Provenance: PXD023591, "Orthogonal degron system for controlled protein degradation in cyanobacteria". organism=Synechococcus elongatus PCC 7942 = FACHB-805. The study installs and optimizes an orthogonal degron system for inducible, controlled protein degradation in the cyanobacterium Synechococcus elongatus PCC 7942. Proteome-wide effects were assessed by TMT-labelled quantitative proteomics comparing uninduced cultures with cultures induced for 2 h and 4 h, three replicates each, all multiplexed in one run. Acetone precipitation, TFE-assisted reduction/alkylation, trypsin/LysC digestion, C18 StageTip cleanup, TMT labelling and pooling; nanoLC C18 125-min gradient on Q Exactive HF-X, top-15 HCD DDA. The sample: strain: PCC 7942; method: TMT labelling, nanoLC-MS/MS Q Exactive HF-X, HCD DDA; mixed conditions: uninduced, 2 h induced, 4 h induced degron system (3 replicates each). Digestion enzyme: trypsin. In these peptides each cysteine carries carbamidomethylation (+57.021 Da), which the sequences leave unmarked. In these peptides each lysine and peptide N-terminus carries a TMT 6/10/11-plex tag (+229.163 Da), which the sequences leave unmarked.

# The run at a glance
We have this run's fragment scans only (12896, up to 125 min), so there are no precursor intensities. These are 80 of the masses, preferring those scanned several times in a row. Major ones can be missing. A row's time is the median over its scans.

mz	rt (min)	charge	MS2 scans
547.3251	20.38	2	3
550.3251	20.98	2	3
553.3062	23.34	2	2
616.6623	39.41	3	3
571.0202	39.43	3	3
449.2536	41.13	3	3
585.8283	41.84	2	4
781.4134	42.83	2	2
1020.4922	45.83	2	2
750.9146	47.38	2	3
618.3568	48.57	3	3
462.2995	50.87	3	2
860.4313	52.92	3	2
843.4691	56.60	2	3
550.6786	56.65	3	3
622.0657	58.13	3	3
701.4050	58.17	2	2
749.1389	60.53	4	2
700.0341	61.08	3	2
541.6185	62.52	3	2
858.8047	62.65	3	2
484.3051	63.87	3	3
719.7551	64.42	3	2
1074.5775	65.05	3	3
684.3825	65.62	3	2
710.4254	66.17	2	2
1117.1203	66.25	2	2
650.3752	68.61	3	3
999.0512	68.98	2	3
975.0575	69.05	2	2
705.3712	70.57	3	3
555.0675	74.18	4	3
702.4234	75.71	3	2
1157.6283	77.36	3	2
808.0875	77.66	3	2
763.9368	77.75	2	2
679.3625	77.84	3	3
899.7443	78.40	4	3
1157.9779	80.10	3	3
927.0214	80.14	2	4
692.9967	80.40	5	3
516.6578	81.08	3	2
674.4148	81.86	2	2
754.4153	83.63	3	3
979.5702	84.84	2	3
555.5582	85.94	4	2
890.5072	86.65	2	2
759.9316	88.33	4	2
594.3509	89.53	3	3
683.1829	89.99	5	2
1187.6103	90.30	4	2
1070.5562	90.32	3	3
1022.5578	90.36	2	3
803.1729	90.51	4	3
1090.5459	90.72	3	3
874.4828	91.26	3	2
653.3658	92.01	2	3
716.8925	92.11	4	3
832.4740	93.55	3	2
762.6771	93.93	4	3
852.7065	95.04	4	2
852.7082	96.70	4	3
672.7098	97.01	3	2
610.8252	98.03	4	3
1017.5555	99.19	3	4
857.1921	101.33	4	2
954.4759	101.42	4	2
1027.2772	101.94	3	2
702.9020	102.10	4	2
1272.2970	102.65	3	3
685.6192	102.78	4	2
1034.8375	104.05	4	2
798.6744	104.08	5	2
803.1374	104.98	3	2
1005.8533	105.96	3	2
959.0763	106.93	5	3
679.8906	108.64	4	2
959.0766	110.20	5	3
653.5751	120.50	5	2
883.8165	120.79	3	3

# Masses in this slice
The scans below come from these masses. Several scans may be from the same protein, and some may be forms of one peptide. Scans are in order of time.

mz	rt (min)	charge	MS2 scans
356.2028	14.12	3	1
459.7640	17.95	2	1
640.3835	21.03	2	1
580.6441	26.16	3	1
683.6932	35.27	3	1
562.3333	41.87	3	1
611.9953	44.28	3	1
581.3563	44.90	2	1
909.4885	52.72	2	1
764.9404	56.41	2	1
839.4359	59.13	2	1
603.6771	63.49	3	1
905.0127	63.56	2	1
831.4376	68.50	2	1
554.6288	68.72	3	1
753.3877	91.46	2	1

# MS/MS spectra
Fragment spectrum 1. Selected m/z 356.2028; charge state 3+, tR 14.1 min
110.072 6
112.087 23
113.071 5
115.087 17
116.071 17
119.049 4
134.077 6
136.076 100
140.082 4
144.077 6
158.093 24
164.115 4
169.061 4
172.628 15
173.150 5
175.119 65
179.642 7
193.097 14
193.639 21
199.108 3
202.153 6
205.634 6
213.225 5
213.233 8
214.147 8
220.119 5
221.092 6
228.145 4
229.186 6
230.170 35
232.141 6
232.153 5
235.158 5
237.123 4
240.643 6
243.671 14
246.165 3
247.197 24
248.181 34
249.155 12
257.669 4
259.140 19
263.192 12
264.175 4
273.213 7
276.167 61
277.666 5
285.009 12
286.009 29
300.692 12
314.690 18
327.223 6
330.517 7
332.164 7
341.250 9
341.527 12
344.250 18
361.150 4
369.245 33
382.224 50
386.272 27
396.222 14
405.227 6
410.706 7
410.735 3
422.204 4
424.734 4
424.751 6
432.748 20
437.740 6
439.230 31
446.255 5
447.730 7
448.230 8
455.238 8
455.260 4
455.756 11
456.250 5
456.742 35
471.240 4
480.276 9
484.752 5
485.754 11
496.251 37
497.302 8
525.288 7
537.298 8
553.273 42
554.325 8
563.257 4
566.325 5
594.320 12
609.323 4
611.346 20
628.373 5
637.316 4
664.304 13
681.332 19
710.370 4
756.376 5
Peak labels: 175.12 y1 +R | 276.17 y2 +T | 439.23 y3 +Y | 220.12 y3 2+ | 496.25 y4 +G | 553.27 y5 +G | 681.33 y6 +Q | 386.27 b1 +R | 193.64 b1 2+ | 257.67 b2 2+ +Q | 628.37 b4 +GG | 314.69 b4 2+ | 396.22 b5 2+ +Y | 158.09 y1-NH3 | 259.14 y2-NH3 | 422.20 y3-NH3 | 664.30 y6-NH3 | 332.16 y6-H2O 2+ | 497.30 b2-NH3 | 249.16 b2-NH3 2+ | 554.33 b3-NH3 | 277.67 b3-NH3 2+ | 611.35 b4-NH3 | 437.74 b6-H2O 2+ | 193.10 int. GY-CO | 221.09 int. GY | 112.09 immonium R-NH3 | 136.08 immonium Y | 230.17 whole tag
Interpretation: RQGGYTR
Match confidence: 0.99

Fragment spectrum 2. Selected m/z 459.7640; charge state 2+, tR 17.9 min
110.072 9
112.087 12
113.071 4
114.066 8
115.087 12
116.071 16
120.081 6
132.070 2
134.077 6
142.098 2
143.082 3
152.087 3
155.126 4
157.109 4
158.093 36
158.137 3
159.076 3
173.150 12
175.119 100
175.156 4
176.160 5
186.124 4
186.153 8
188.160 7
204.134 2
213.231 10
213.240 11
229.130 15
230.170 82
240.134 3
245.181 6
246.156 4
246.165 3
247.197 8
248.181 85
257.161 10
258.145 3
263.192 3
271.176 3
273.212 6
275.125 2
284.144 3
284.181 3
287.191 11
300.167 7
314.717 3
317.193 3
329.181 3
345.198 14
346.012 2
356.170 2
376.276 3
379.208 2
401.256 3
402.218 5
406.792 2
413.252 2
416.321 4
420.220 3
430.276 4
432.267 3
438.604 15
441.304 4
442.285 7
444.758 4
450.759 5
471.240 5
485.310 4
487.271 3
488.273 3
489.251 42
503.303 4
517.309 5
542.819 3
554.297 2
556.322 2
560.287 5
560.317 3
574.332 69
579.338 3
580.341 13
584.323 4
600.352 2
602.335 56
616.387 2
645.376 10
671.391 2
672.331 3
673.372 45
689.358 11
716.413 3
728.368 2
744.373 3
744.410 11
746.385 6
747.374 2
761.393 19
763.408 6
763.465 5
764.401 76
Peak labels: 175.12 y1 +R | 246.16 y2 +A | 317.19 y3 +A | 430.28 y4 +L | 517.31 y5 +S | 574.33 y6 +G | 345.20 b1 +D | 402.22 b2 +G | 489.25 b3 +S | 602.34 b4 +L | 673.37 b5 +A | 744.41 b6 +A | 157.11 y1-H2O | 158.09 y1-NH3 | 229.13 y2-NH3 | 300.17 y3-NH3 | 413.25 y4-NH3 | 556.32 y6-H2O | 471.24 b3-H2O | 584.32 b4-H2O | 645.38 a5 | 716.41 a6 | 450.76 prec-H2O 2+ | 115.09 int. AA-CO | 143.08 int. AA | 240.13 int. GSL-H2O | 258.15 int. GSL | 329.18 int. GSLA | 112.09 immonium R-NH3 | 230.17 whole tag
Interpretation: DGSLAAR
Match confidence: 0.99

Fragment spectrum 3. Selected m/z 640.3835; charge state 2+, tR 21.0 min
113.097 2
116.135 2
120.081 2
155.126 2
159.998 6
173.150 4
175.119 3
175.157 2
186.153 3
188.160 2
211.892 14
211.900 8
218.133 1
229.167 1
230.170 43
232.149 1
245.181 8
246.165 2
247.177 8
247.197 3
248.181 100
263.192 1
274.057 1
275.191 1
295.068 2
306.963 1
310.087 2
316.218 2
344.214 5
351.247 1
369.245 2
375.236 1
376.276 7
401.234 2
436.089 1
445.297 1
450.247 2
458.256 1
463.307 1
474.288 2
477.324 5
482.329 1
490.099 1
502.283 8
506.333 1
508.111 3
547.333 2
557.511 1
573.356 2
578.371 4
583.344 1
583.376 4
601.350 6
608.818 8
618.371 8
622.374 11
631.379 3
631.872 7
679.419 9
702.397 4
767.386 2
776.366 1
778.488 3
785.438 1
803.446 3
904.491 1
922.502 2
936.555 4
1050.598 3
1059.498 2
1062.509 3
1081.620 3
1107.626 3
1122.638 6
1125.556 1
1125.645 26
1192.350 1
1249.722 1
Peak labels: 376.28 y1 +K | 477.32 y2 +T | 578.37 y3 +T | 679.42 y4 +T | 778.49 y5 +V | 936.56 y7 +GT | 344.21 b1 +N | 401.23 b2 +G | 502.28 b3 +T | 601.35 b4 +V | 702.40 b5 +T | 803.45 b6 +T | 904.49 b7 +T | 583.34 b4-H2O | 785.44 b6-H2O | 316.22 a1 | 474.29 a3 | 573.36 a4 | 631.38 prec-H2O 2+ | 631.87 prec-NH3 2+ | 230.17 whole tag
Interpretation: NGTVTTTK
Match confidence: 0.99

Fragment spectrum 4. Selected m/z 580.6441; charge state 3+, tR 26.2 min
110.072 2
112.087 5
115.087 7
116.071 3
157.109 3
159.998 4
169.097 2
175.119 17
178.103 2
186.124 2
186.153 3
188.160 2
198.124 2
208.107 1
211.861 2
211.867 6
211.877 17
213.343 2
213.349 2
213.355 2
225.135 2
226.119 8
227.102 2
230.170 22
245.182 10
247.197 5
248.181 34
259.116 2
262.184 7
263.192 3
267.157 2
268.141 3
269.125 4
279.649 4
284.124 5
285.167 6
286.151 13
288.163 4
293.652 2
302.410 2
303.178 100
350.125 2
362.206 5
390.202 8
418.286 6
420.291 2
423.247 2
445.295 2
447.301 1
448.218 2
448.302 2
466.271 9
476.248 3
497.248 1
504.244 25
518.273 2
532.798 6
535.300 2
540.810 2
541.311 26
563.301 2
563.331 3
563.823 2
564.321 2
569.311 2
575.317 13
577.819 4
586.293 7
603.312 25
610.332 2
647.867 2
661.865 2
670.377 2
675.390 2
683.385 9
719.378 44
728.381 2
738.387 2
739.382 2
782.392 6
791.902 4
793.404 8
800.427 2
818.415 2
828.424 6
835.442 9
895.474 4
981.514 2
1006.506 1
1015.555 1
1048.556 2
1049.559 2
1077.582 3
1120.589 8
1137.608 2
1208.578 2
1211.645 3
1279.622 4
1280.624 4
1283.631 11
Peak labels: 175.12 y1 +R | 303.18 y2 +Q | 586.29 y5 +PAD | 293.65 y5 2+ | 1137.61 y10 | 569.31 y10 2+ | 390.20 b1 +C | 504.24 b2 +N | 603.31 b3 +V | 828.42 b5 +PQ | 577.82 b8 2+ +LGR | 661.87 b10 2+ +PA | 719.38 b11 2+ +D | 157.11 y1-H2O | 285.17 y2-H2O | 286.15 y2-NH3 | 782.39 y7-NH3 | 895.47 y8-NH3 | 1120.59 y10-NH3 | 610.33 y11-NH3 2+ | 362.21 a1 | 476.25 a2 | 575.32 a3 | 800.43 a5 | 169.10 int. PA | 198.12 int. PQ-CO | 226.12 int. PQ | 284.12 int. PAD | 112.09 immonium R-NH3 | 230.17 whole tag
Interpretation: CNVPQLGRPADQR
Match confidence: 0.99

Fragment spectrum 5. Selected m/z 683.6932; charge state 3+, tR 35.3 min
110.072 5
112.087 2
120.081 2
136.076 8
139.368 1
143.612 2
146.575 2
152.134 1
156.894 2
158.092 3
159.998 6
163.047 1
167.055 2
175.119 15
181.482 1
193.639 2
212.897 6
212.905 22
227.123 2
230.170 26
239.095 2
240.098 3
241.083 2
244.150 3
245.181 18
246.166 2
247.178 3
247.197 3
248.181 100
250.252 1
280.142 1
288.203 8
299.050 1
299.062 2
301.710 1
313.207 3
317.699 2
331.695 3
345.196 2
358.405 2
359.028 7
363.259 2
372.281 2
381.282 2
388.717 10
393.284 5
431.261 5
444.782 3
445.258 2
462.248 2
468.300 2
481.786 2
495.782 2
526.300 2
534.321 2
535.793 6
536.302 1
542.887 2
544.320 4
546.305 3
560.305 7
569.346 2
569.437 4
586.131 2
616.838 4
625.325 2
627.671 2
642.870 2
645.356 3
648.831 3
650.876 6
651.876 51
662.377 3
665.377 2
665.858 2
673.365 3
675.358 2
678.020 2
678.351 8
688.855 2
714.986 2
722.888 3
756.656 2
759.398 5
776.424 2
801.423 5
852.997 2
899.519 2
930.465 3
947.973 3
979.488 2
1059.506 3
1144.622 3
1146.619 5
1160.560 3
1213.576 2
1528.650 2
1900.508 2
Peak labels: 175.12 y1 +R | 288.20 y2 +I | 544.32 y4 +QQ | 673.37 y5 +E | 801.42 y6 +Q | 930.47 y7 +E | 1059.51 y8 +E | 1160.56 y9 +T | 193.64 b1 2+ +R | 662.38 b3 +FE | 331.70 b3 2+ | 776.42 b4 +N | 388.72 b4 2+ | 445.26 b5 2+ +L | 495.78 b6 2+ +T | 560.31 b7 2+ +E | 688.86 b9 2+ +EQ | 158.09 y1-NH3 | 645.36 b3-NH3 | 759.40 b4-NH3 | 678.02 prec-NH3 3+ | 112.09 immonium R-NH3 | 120.08 immonium F | 230.17 whole tag
Interpretation: RFENLTEEQEQQIR
Match confidence: 0.99

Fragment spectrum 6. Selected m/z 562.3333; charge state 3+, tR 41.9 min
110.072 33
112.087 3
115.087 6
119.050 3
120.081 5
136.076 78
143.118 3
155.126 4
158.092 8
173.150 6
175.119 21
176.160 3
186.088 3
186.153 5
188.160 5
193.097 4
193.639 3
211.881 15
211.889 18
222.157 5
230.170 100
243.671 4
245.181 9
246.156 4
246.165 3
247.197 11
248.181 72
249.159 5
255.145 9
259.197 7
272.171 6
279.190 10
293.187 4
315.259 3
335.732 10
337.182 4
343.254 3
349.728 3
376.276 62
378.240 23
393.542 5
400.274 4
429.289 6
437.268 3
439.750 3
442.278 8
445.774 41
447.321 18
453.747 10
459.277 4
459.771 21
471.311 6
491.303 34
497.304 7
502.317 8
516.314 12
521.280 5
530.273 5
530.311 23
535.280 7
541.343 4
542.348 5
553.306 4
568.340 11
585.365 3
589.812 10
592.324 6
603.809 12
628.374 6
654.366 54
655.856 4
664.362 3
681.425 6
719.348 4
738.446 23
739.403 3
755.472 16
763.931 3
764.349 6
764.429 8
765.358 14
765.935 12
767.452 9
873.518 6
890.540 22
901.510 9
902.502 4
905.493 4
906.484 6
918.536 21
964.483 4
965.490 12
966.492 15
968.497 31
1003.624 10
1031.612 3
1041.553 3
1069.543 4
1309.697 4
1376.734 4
Peak labels: 376.28 y1 +K | 491.30 y2 +D | 246.16 y2 2+ | 654.37 y3 +Y | 767.45 y4 +I | 193.64 b1 2+ +R | 585.37 b3 +QA | 293.19 b3 2+ | 349.73 b4 2+ +L | 755.47 b5 +G | 378.24 b5 2+ | 918.54 b6 +Y | 459.77 b6 2+ | 1031.61 b7 +I | 516.31 b7 2+ | 497.30 b2-NH3 | 568.34 b3-NH3 | 681.43 b4-NH3 | 738.45 b5-NH3 | 901.51 b6-NH3 | 890.54 a6 | 1003.62 a7 | 112.09 immonium R-NH3 | 136.08 immonium Y | 230.17 whole tag
Interpretation: RQALGYIYDK
Match confidence: 0.99

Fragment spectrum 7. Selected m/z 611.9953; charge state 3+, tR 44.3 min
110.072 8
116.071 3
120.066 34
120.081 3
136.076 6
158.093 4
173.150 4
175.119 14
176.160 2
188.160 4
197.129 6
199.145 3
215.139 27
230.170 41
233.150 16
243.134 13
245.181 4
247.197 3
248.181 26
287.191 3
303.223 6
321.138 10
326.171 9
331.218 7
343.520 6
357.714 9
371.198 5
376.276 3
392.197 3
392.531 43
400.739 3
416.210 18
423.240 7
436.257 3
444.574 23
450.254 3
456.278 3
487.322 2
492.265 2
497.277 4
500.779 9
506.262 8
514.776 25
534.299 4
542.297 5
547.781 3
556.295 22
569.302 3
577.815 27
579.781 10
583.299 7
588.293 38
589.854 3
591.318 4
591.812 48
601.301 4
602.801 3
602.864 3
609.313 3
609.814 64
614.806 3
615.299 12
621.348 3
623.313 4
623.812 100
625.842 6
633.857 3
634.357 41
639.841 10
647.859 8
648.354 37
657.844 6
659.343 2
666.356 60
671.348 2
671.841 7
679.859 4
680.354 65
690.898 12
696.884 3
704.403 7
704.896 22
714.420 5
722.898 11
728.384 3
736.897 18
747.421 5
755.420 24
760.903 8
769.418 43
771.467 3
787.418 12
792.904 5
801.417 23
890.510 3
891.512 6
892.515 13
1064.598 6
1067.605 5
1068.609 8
Peak labels: 120.07 y1 +T | 233.15 y2 +L | 714.42 b4 | 357.71 b4 2+ | 450.25 b6 2+ +NA | 514.78 b7 2+ +E | 588.29 b8 2+ +M(ox) | 623.81 b9 2+ +A | 680.35 b10 2+ +I | 736.90 b11 2+ +I | 801.42 b12 2+ +E | 215.14 y2-H2O | 506.26 b7-NH3 2+ | 579.78 b8-NH3 2+ | 614.81 b9-H2O 2+ | 615.30 b9-NH3 2+ | 671.35 b10-H2O 2+ | 671.84 b10-NH3 2+ | 728.38 b11-NH3 2+ | 792.90 b12-NH3 2+ | 230.17 whole tag
Interpretation: RRGDNAEM(ox)AIIELT
Match confidence: 0.99

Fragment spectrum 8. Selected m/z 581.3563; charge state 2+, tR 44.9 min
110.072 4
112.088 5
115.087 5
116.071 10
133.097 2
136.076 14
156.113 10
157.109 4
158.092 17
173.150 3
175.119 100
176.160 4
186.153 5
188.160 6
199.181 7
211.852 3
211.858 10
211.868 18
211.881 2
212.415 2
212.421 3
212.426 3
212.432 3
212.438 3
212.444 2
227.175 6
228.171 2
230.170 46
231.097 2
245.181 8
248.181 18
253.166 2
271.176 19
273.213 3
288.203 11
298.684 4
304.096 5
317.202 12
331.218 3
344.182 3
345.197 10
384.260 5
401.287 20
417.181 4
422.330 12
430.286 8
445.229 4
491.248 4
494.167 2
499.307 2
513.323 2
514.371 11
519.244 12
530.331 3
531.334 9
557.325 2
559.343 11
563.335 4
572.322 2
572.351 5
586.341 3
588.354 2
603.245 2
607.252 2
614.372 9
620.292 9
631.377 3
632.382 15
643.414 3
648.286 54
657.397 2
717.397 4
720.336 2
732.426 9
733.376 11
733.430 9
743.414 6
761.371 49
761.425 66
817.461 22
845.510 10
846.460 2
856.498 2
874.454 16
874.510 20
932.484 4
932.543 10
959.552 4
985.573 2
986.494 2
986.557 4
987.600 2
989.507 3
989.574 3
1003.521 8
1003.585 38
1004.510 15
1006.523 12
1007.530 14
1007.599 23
Peak labels: 175.12 y1 +R | 288.20 y2 +I | 401.29 y3 +I | 530.33 y4 +E | 631.38 y5 +T | 732.43 y6 +T | 845.51 y7 +L | 317.20 b1 +S | 430.29 b2 +L | 531.33 b3 +T | 632.38 b4 +T | 761.43 b5 +E | 874.51 b6 +I | 987.60 b7 +I | 157.11 y1-H2O | 158.09 y1-NH3 | 271.18 y2-NH3 | 384.26 y3-NH3 | 513.32 b3-H2O | 614.37 b4-H2O | 743.41 b5-H2O | 856.50 b6-H2O | 733.43 a5 | 572.35 prec-H2O 2+ | 344.18 int. TEI | 445.23 int. LTTE | 112.09 immonium R-NH3 | 230.17 whole tag
Interpretation: SLTTEIIR
Match confidence: 0.99

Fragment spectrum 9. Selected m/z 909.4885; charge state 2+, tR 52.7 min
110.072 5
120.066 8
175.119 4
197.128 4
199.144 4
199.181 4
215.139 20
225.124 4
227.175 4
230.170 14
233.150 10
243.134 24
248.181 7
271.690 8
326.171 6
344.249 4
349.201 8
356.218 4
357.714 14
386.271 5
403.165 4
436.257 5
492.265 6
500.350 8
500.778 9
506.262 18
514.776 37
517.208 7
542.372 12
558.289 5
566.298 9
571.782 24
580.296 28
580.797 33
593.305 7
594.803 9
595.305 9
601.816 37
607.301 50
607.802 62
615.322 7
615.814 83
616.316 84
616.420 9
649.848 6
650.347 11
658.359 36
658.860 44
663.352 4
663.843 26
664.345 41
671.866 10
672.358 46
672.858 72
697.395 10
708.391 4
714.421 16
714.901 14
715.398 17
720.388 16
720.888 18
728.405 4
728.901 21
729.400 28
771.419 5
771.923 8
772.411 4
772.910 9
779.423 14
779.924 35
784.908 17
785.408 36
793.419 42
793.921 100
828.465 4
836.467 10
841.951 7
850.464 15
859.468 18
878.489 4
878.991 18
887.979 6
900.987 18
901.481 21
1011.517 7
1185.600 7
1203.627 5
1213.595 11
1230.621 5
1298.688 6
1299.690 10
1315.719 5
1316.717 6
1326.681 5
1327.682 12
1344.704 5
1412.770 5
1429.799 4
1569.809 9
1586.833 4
Compared with scan 7, this peptide measures about 16.00 Da lighter. Shared peaks include that scan's b4, b7 2+, y1 and y2. Shifted by that mass, divided by the ion's charge: scan 7's b8 2+ to 580.30, b9 2+ to 615.81, b10 2+ to 672.36, b11 2+ to 728.90, b12 2+ to 793.42.
Peak labels: 120.07 y1 +T | 233.15 y2 +L | 386.27 b1 +R | 542.37 b2 +R | 714.42 b4 +GD | 828.47 b5 +N | 514.78 b7 2+ +AE | 580.30 b8 2+ +M | 1230.62 b9 +A | 615.81 b9 2+ | 672.36 b10 2+ +I | 728.90 b11 2+ +I | 793.42 b12 2+ +E | 215.14 y2-H2O | 697.40 b4-NH3 | 1011.52 b7-NH3 | 506.26 b7-NH3 2+ | 571.78 b8-NH3 2+ | 1213.60 b9-NH3 | 607.30 b9-NH3 2+ | 1326.68 b10-NH3 | 663.35 b10-H2O 2+ | 663.84 b10-NH3 2+ | 720.39 b11-NH3 2+ | 784.91 b12-NH3 2+ | 356.22 int. IIE | 403.17 int. AEMA | 230.17 whole tag | 580.80 b8 2+ isotope | 607.80 b9-NH3 2+ isotope | 616.32 b9 2+ isotope | 664.35 b10-NH3 2+ isotope | 672.86 b10 2+ isotope | 720.89 b11-NH3 2+ isotope | 729.40 b11 2+ isotope
Interpretation: RRGDNAEMAIIELT
Match confidence: 0.99

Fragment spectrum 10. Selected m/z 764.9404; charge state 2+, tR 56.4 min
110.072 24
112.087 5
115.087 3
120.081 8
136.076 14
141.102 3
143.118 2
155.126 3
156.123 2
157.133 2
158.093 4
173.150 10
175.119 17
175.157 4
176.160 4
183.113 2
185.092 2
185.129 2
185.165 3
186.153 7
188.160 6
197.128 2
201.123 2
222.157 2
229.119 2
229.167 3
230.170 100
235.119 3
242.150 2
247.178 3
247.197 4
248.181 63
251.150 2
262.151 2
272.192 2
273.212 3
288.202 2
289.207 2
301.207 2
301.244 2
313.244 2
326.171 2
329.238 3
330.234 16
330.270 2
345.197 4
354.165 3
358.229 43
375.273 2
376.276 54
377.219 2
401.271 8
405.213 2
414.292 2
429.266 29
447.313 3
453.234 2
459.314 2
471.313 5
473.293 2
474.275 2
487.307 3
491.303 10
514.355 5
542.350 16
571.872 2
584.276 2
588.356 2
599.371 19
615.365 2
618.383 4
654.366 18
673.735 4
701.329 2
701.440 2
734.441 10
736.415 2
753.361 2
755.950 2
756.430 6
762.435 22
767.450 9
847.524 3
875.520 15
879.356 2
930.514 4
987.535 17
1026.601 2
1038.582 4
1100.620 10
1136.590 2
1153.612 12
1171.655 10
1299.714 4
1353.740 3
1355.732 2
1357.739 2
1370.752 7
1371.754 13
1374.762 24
Compared with scan 6, the neutral mass is about 156.11 Da lighter. The peaks in common include scan 6's y1, y2, y3 and y4. Shifted by that mass: scan 6's b5 to 599.37 (b4 here), b6 to 762.44 (b5 here), b7 to 875.52 (b6 here).
Peak labels: 376.28 y1 +K | 491.30 y2 +D | 654.37 y3 +Y | 767.45 y4 +I | 930.51 y5 +Y | 987.54 y6 +G | 1100.62 y7 +L | 1171.66 y8 +A | 358.23 b1 +Q | 429.27 b2 +A | 542.35 b3 +L | 599.37 b4 +G | 762.44 b5 +Y | 875.52 b6 +I | 1038.58 b7 +Y | 1153.61 b8 +D | 473.29 y2-H2O | 474.28 y2-NH3 | 1136.59 b8-NH3 | 330.23 a1 | 401.27 a2 | 514.36 a3 | 734.44 a5 | 847.52 a6 | 756.43 prec-NH3 2+ | 157.13 int. AL-CO | 185.13 int. AL | 242.15 int. ALG | 405.21 int. ALGY | 136.08 immonium Y | 230.17 whole tag
Interpretation: QALGYIYDK
Match confidence: 0.99

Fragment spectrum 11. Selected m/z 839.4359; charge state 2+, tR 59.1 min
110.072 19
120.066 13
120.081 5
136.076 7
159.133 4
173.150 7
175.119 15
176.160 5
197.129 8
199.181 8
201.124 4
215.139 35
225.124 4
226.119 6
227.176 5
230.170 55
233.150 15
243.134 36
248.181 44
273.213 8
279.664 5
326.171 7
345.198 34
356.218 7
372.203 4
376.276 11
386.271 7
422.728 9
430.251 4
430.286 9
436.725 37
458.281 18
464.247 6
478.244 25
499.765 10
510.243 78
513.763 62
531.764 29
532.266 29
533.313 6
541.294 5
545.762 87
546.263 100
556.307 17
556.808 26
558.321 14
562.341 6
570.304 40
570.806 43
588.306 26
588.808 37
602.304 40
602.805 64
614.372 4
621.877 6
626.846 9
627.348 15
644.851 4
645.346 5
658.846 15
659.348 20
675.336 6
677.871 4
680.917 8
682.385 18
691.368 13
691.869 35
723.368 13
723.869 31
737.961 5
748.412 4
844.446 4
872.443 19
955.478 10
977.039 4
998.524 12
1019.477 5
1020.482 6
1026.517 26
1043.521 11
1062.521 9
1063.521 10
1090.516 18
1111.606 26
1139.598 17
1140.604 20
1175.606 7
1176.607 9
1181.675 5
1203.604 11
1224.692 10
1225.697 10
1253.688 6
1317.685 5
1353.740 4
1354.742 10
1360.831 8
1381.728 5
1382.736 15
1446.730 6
Relative to scan 7, the neutral mass is about 156.11 Da lighter. Shared peaks include scan 7's y1 and y2. Moved by the same mass, divided by the ion's charge: scan 7's b4 to 558.32 (b3 here), b7 2+ to 436.73 (b6 2+ here), b8 2+ to 510.24 (b7 2+ here), b9 2+ to 545.76 (b8 2+ here), b10 2+ to 602.30 (b9 2+ here).
Peak labels: 120.07 y1 +T | 233.15 y2 +L | 386.27 b1 +R | 558.32 b3 +GD | 872.44 b6 +NAE | 436.73 b6 2+ | 1019.48 b7 +M(ox) | 510.24 b7 2+ | 1090.52 b8 +A | 545.76 b8 2+ | 1203.60 b9 +I | 602.30 b9 2+ | 658.85 b10 2+ +I | 723.37 b11 2+ +E | 215.14 y2-H2O | 541.29 b3-NH3 | 955.48 b7-CH4SO | 1026.52 b8-CH4SO | 1139.60 b9-CH4SO | 1381.73 b11-CH4SO | 844.45 a6 | 1062.52 a8 | 1175.61 a9 | 356.22 int. IIE | 230.17 whole tag | 546.26 b8 2+ isotope | 659.35 b10 2+ isotope | 1020.48 b7 isotope | 1063.52 a8 isotope | 1140.60 b9-CH4SO isotope | 1176.61 a9 isotope
Interpretation: RGDNAEM(ox)AIIELT
Match confidence: 0.99

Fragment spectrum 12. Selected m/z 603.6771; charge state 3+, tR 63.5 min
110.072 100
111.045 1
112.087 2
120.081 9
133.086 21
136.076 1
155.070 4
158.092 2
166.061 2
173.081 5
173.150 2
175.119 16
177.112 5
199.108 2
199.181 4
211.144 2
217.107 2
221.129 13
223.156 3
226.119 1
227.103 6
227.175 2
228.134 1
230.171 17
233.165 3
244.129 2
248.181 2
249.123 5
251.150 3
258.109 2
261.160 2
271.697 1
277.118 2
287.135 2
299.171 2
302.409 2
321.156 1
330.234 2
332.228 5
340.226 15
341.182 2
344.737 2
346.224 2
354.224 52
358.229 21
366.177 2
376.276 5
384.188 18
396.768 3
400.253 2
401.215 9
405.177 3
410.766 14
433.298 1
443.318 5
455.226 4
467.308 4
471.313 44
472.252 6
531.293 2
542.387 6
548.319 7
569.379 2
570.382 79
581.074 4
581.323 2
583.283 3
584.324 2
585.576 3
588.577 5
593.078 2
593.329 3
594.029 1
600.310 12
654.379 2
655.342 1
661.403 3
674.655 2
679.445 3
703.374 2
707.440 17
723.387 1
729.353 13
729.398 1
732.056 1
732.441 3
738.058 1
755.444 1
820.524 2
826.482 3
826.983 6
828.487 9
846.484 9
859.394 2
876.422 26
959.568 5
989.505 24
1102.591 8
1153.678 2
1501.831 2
Peak labels: 175.12 y1 +R | 401.22 y3 +PE | 472.25 y4 +A | 600.31 y5 +Q | 729.35 y6 +E | 876.42 y7 +F | 989.51 y8 +L | 1102.59 y9 +L | 358.23 b1 +Q | 471.31 b2 +L | 570.38 b3 +V | 707.44 b4 +H | 354.22 b4 2+ | 820.52 b5 +L | 410.77 b5 2+ | 467.31 b6 2+ +L | 158.09 y1-NH3 | 287.14 y2-NH3 | 384.19 y3-NH3 | 455.23 y4-NH3 | 583.28 y5-NH3 | 859.39 y7-NH3 | 330.23 a1 | 443.32 a2 | 542.39 a3 | 679.45 a4 | 199.11 int. PE-CO | 199.18 int. LL-CO | 223.16 int. HL-CO | 227.10 int. PE | 227.18 int. LL | 233.17 int. LF-CO | 249.12 int. FE-CO | 251.15 int. HL | 258.11 int. EQ | 261.16 int. LF | 277.12 int. FE | 405.18 int. FEQ | 110.07 immonium H | 112.09 immonium R-NH3 | 120.08 immonium F | 230.17 whole tag
Interpretation: QLVHLLFEQAPER
Match confidence: 0.99

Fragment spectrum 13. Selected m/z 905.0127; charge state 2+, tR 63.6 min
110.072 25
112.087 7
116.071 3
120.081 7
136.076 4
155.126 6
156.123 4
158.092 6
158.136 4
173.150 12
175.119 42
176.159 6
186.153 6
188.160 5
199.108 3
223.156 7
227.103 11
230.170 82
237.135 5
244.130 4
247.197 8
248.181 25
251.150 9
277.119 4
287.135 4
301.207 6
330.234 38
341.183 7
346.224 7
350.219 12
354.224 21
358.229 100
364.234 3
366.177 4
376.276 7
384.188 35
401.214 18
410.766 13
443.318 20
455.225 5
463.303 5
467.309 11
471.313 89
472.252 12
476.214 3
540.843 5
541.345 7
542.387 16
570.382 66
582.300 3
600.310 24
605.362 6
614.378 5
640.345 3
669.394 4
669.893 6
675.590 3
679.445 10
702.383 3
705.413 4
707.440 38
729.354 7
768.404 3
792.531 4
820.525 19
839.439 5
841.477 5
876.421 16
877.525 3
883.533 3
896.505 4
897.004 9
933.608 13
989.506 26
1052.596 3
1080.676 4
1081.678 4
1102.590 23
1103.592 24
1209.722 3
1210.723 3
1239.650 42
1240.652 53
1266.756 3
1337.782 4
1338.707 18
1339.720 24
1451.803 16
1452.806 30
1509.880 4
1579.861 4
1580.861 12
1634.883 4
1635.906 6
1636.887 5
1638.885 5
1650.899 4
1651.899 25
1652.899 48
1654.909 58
The same neutral mass as scan 12, at another charge and at about the same time. The peaks in common include that scan's y1, y3, y4, y5, y6, y7, y8 and y9.
Peak labels: 175.12 y1 +R | 401.21 y3 +PE | 472.25 y4 +A | 600.31 y5 +Q | 729.35 y6 +E | 876.42 y7 +F | 989.51 y8 +L | 1102.59 y9 +L | 1239.65 y10 +H | 1338.71 y11 +V | 1451.80 y12 +L | 358.23 b1 +Q | 471.31 b2 +L | 570.38 b3 +V | 707.44 b4 +H | 820.53 b5 +L | 933.61 b6 +L | 467.31 b6 2+ | 1080.68 b7 +F | 540.84 b7 2+ | 1209.72 b8 +E | 605.36 b8 2+ | 1337.78 b9 +Q | 669.39 b9 2+ | 158.09 y1-NH3 | 287.14 y2-NH3 | 384.19 y3-NH3 | 455.23 y4-NH3 | 582.30 y5-H2O | 330.23 a1 | 443.32 a2 | 542.39 a3 | 679.45 a4 | 792.53 a5 | 896.51 prec-NH3 2+ | 199.11 int. PE-CO | 223.16 int. HL-CO | 227.10 int. PE | 237.14 int. VH | 251.15 int. HL | 277.12 int. FE | 350.22 int. LVH | 364.23 int. HLL | 463.30 int. LVHL | 476.21 int. FEQA | 110.07 immonium H | 112.09 immonium R-NH3 | 120.08 immonium F | 230.17 whole tag | 541.35 b7 2+ isotope | 1081.68 b7 isotope | 1103.59 y9 isotope | 1210.72 b8 isotope | 1240.65 y10 isotope | 1339.72 y11 isotope
Interpretation: QLVHLLFEQAPER
Match confidence: 0.99

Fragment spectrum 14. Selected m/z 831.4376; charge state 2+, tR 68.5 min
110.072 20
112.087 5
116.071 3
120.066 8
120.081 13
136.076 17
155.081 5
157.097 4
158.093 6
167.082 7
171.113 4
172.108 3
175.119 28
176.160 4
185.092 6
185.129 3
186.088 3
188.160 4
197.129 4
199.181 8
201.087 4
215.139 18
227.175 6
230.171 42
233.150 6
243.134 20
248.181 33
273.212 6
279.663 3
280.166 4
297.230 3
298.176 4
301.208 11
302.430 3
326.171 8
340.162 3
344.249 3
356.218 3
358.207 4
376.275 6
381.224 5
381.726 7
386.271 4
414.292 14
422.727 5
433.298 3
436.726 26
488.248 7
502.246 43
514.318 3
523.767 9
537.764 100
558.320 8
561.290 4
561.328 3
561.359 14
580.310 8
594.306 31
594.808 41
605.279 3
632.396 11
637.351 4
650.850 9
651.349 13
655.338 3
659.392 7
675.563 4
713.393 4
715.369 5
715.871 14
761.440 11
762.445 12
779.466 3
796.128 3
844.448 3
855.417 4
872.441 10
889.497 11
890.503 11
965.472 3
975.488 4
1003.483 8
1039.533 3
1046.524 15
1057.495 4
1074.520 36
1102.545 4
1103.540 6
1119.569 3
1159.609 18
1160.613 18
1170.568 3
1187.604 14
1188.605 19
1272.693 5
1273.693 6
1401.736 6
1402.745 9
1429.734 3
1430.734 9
Against scan 11, the neutral mass is about 16.00 Da lighter. The peaks in common include scan 11's b1, b3, b6, b6 2+, y1 and y2. Moved by the same mass, divided by the ion's charge: that scan's b7 to 1003.48, b7 2+ to 502.25, b8 to 1074.52, b8 2+ to 537.76, b9 to 1187.60.
Peak labels: 120.07 y1 +T | 233.15 y2 +L | 659.39 y6 | 386.27 b1 +R | 558.32 b3 +GD | 872.44 b6 +NAE | 436.73 b6 2+ | 1003.48 b7 +M | 502.25 b7 2+ | 1074.52 b8 +A | 537.76 b8 2+ | 1187.60 b9 +I | 594.31 b9 2+ | 650.85 b10 2+ +I | 1429.73 b11 +E | 715.37 b11 2+ | 215.14 y2-H2O | 655.34 b4-NH3 | 855.42 b6-NH3 | 1057.50 b8-NH3 | 1170.57 b9-NH3 | 844.45 a6 | 975.49 a7 | 1046.52 a8 | 1159.61 a9 | 1401.74 a11 | 356.22 int. IIE | 112.09 immonium R-NH3 | 230.17 whole tag | 594.81 b9 2+ isotope | 651.35 b10 2+ isotope | 1160.61 a9 isotope | 1188.61 b9 isotope | 1402.75 a11 isotope
Interpretation: RGDNAEMAIIELT
Match confidence: 0.99

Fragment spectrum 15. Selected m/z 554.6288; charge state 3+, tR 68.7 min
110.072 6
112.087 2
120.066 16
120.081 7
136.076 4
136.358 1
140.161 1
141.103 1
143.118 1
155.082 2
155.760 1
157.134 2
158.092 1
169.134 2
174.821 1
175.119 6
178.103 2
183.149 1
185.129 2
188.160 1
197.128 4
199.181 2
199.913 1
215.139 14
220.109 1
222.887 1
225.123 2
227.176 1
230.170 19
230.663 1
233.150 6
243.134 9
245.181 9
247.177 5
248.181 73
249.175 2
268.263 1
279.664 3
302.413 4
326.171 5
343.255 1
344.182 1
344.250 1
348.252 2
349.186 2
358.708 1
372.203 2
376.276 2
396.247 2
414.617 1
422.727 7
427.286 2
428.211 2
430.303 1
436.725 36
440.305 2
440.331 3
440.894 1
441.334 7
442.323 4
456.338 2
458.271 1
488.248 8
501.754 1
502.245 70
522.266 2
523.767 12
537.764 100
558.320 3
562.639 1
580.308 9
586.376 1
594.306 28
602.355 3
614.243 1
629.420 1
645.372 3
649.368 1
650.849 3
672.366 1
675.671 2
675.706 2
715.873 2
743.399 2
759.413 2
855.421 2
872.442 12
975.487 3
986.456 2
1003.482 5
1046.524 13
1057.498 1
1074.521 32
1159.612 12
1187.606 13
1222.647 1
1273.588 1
The same neutral mass as scan 14, in a different charge state and at about the same time. Shared peaks include scan 14's b7 2+, b8, b8 2+, b9, b9 2+, b10 2+, y1 and y2.
Peak labels: 120.07 y1 +T | 233.15 y2 +L | 558.32 b3 +RGD | 279.66 b3 2+ | 672.37 b4 +N | 743.40 b5 +A | 372.20 b5 2+ | 872.44 b6 +E | 436.73 b6 2+ | 1003.48 b7 +M | 502.25 b7 2+ | 1074.52 b8 +A | 537.76 b8 2+ | 1187.61 b9 +I | 594.31 b9 2+ | 650.85 b10 2+ +I | 215.14 y2-H2O | 344.18 y3-H2O | 855.42 b6-NH3 | 428.21 b6-NH3 2+ | 986.46 b7-NH3 | 1057.50 b8-NH3 | 975.49 a7 | 1046.52 a8 | 1159.61 a9 | 157.13 int. AI-CO | 185.13 int. AI | 199.18 int. II-CO | 225.12 int. IE-H2O | 227.18 int. II | 243.13 int. IE | 112.09 immonium R-NH3 | 230.17 whole tag
Interpretation: RGDNAEMAIIELT
Match confidence: 0.99

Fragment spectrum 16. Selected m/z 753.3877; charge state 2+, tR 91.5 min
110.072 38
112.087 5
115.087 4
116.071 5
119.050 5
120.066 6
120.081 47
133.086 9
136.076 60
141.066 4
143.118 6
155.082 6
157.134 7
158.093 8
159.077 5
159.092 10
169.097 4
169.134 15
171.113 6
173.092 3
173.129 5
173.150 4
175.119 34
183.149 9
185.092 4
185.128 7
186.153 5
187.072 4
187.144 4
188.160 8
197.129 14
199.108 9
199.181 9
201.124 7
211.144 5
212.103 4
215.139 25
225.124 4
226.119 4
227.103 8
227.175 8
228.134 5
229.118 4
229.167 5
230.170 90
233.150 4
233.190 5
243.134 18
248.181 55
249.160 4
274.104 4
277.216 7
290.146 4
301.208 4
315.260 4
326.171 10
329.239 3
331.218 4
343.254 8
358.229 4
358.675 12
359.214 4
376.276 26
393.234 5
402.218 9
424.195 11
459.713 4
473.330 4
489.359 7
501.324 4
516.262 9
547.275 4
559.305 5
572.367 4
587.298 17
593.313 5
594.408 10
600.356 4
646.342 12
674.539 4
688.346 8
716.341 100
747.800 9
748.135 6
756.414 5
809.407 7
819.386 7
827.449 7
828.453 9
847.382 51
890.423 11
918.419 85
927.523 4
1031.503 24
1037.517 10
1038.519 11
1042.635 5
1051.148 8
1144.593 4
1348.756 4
Against scan 14, the neutral mass is about 156.10 Da lighter. The peaks in common include that scan's y1 and y2. Moved by the same mass: scan 14's b3 to 402.22 (b2 here), b6 to 716.34 (b5 here), b7 to 847.38 (b6 here), b8 to 918.42 (b7 here), b9 to 1031.50 (b8 here).
Peak labels: 120.07 y1 +T | 233.15 y2 +L | 402.22 b2 +GD | 516.26 b3 +N | 587.30 b4 +A | 716.34 b5 +E | 847.38 b6 +M | 918.42 b7 +A | 1031.50 b8 +I | 1144.59 b9 +I | 215.14 y2-H2O | 559.31 a4 | 688.35 a5 | 819.39 a6 | 890.42 a7 | 230.17 whole tag
Interpretation: GDNAEMAIIELT
Match confidence: 0.99

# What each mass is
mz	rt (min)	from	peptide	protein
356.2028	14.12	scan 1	RQGGYTR	rplQ
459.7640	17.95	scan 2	DGSLAAR	rplQ
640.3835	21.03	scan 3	NGTVTTTK	rplQ
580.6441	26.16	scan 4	CNVPQLGRPADQR	rplQ
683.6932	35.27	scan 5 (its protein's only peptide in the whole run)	RFENLTEEQEQQIR	DUF4351 domain-containing protein (Q31Q30) (rests on one peptide)
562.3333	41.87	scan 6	RQALGYIYDK	rplQ
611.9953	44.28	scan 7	RRGDNAEM(ox)AIIELT	rplQ
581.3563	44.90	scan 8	SLTTEIIR	rplQ
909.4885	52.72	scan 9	RRGDNAEMAIIELT	rplQ
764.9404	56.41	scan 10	QALGYIYDK	rplQ
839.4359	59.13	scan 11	RGDNAEM(ox)AIIELT	rplQ
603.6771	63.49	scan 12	QLVHLLFEQAPER	rplQ
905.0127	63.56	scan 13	QLVHLLFEQAPER	rplQ
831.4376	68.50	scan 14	RGDNAEMAIIELT	rplQ
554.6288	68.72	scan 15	RGDNAEMAIIELT	rplQ
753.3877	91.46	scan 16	GDNAEMAIIELT	rplQ

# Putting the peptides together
- Scans 1, 2, 3, 4, 6, 7, 8, 9, 10, 11, 12, 13, 14, 15 and 16: 11 peptides of Large ribosomal subunit protein bL17 (rplQ, Q31L31). These scans cover residues 5-17, 23-38, 57-86, 90-96 and 103-116 of its 116 residues.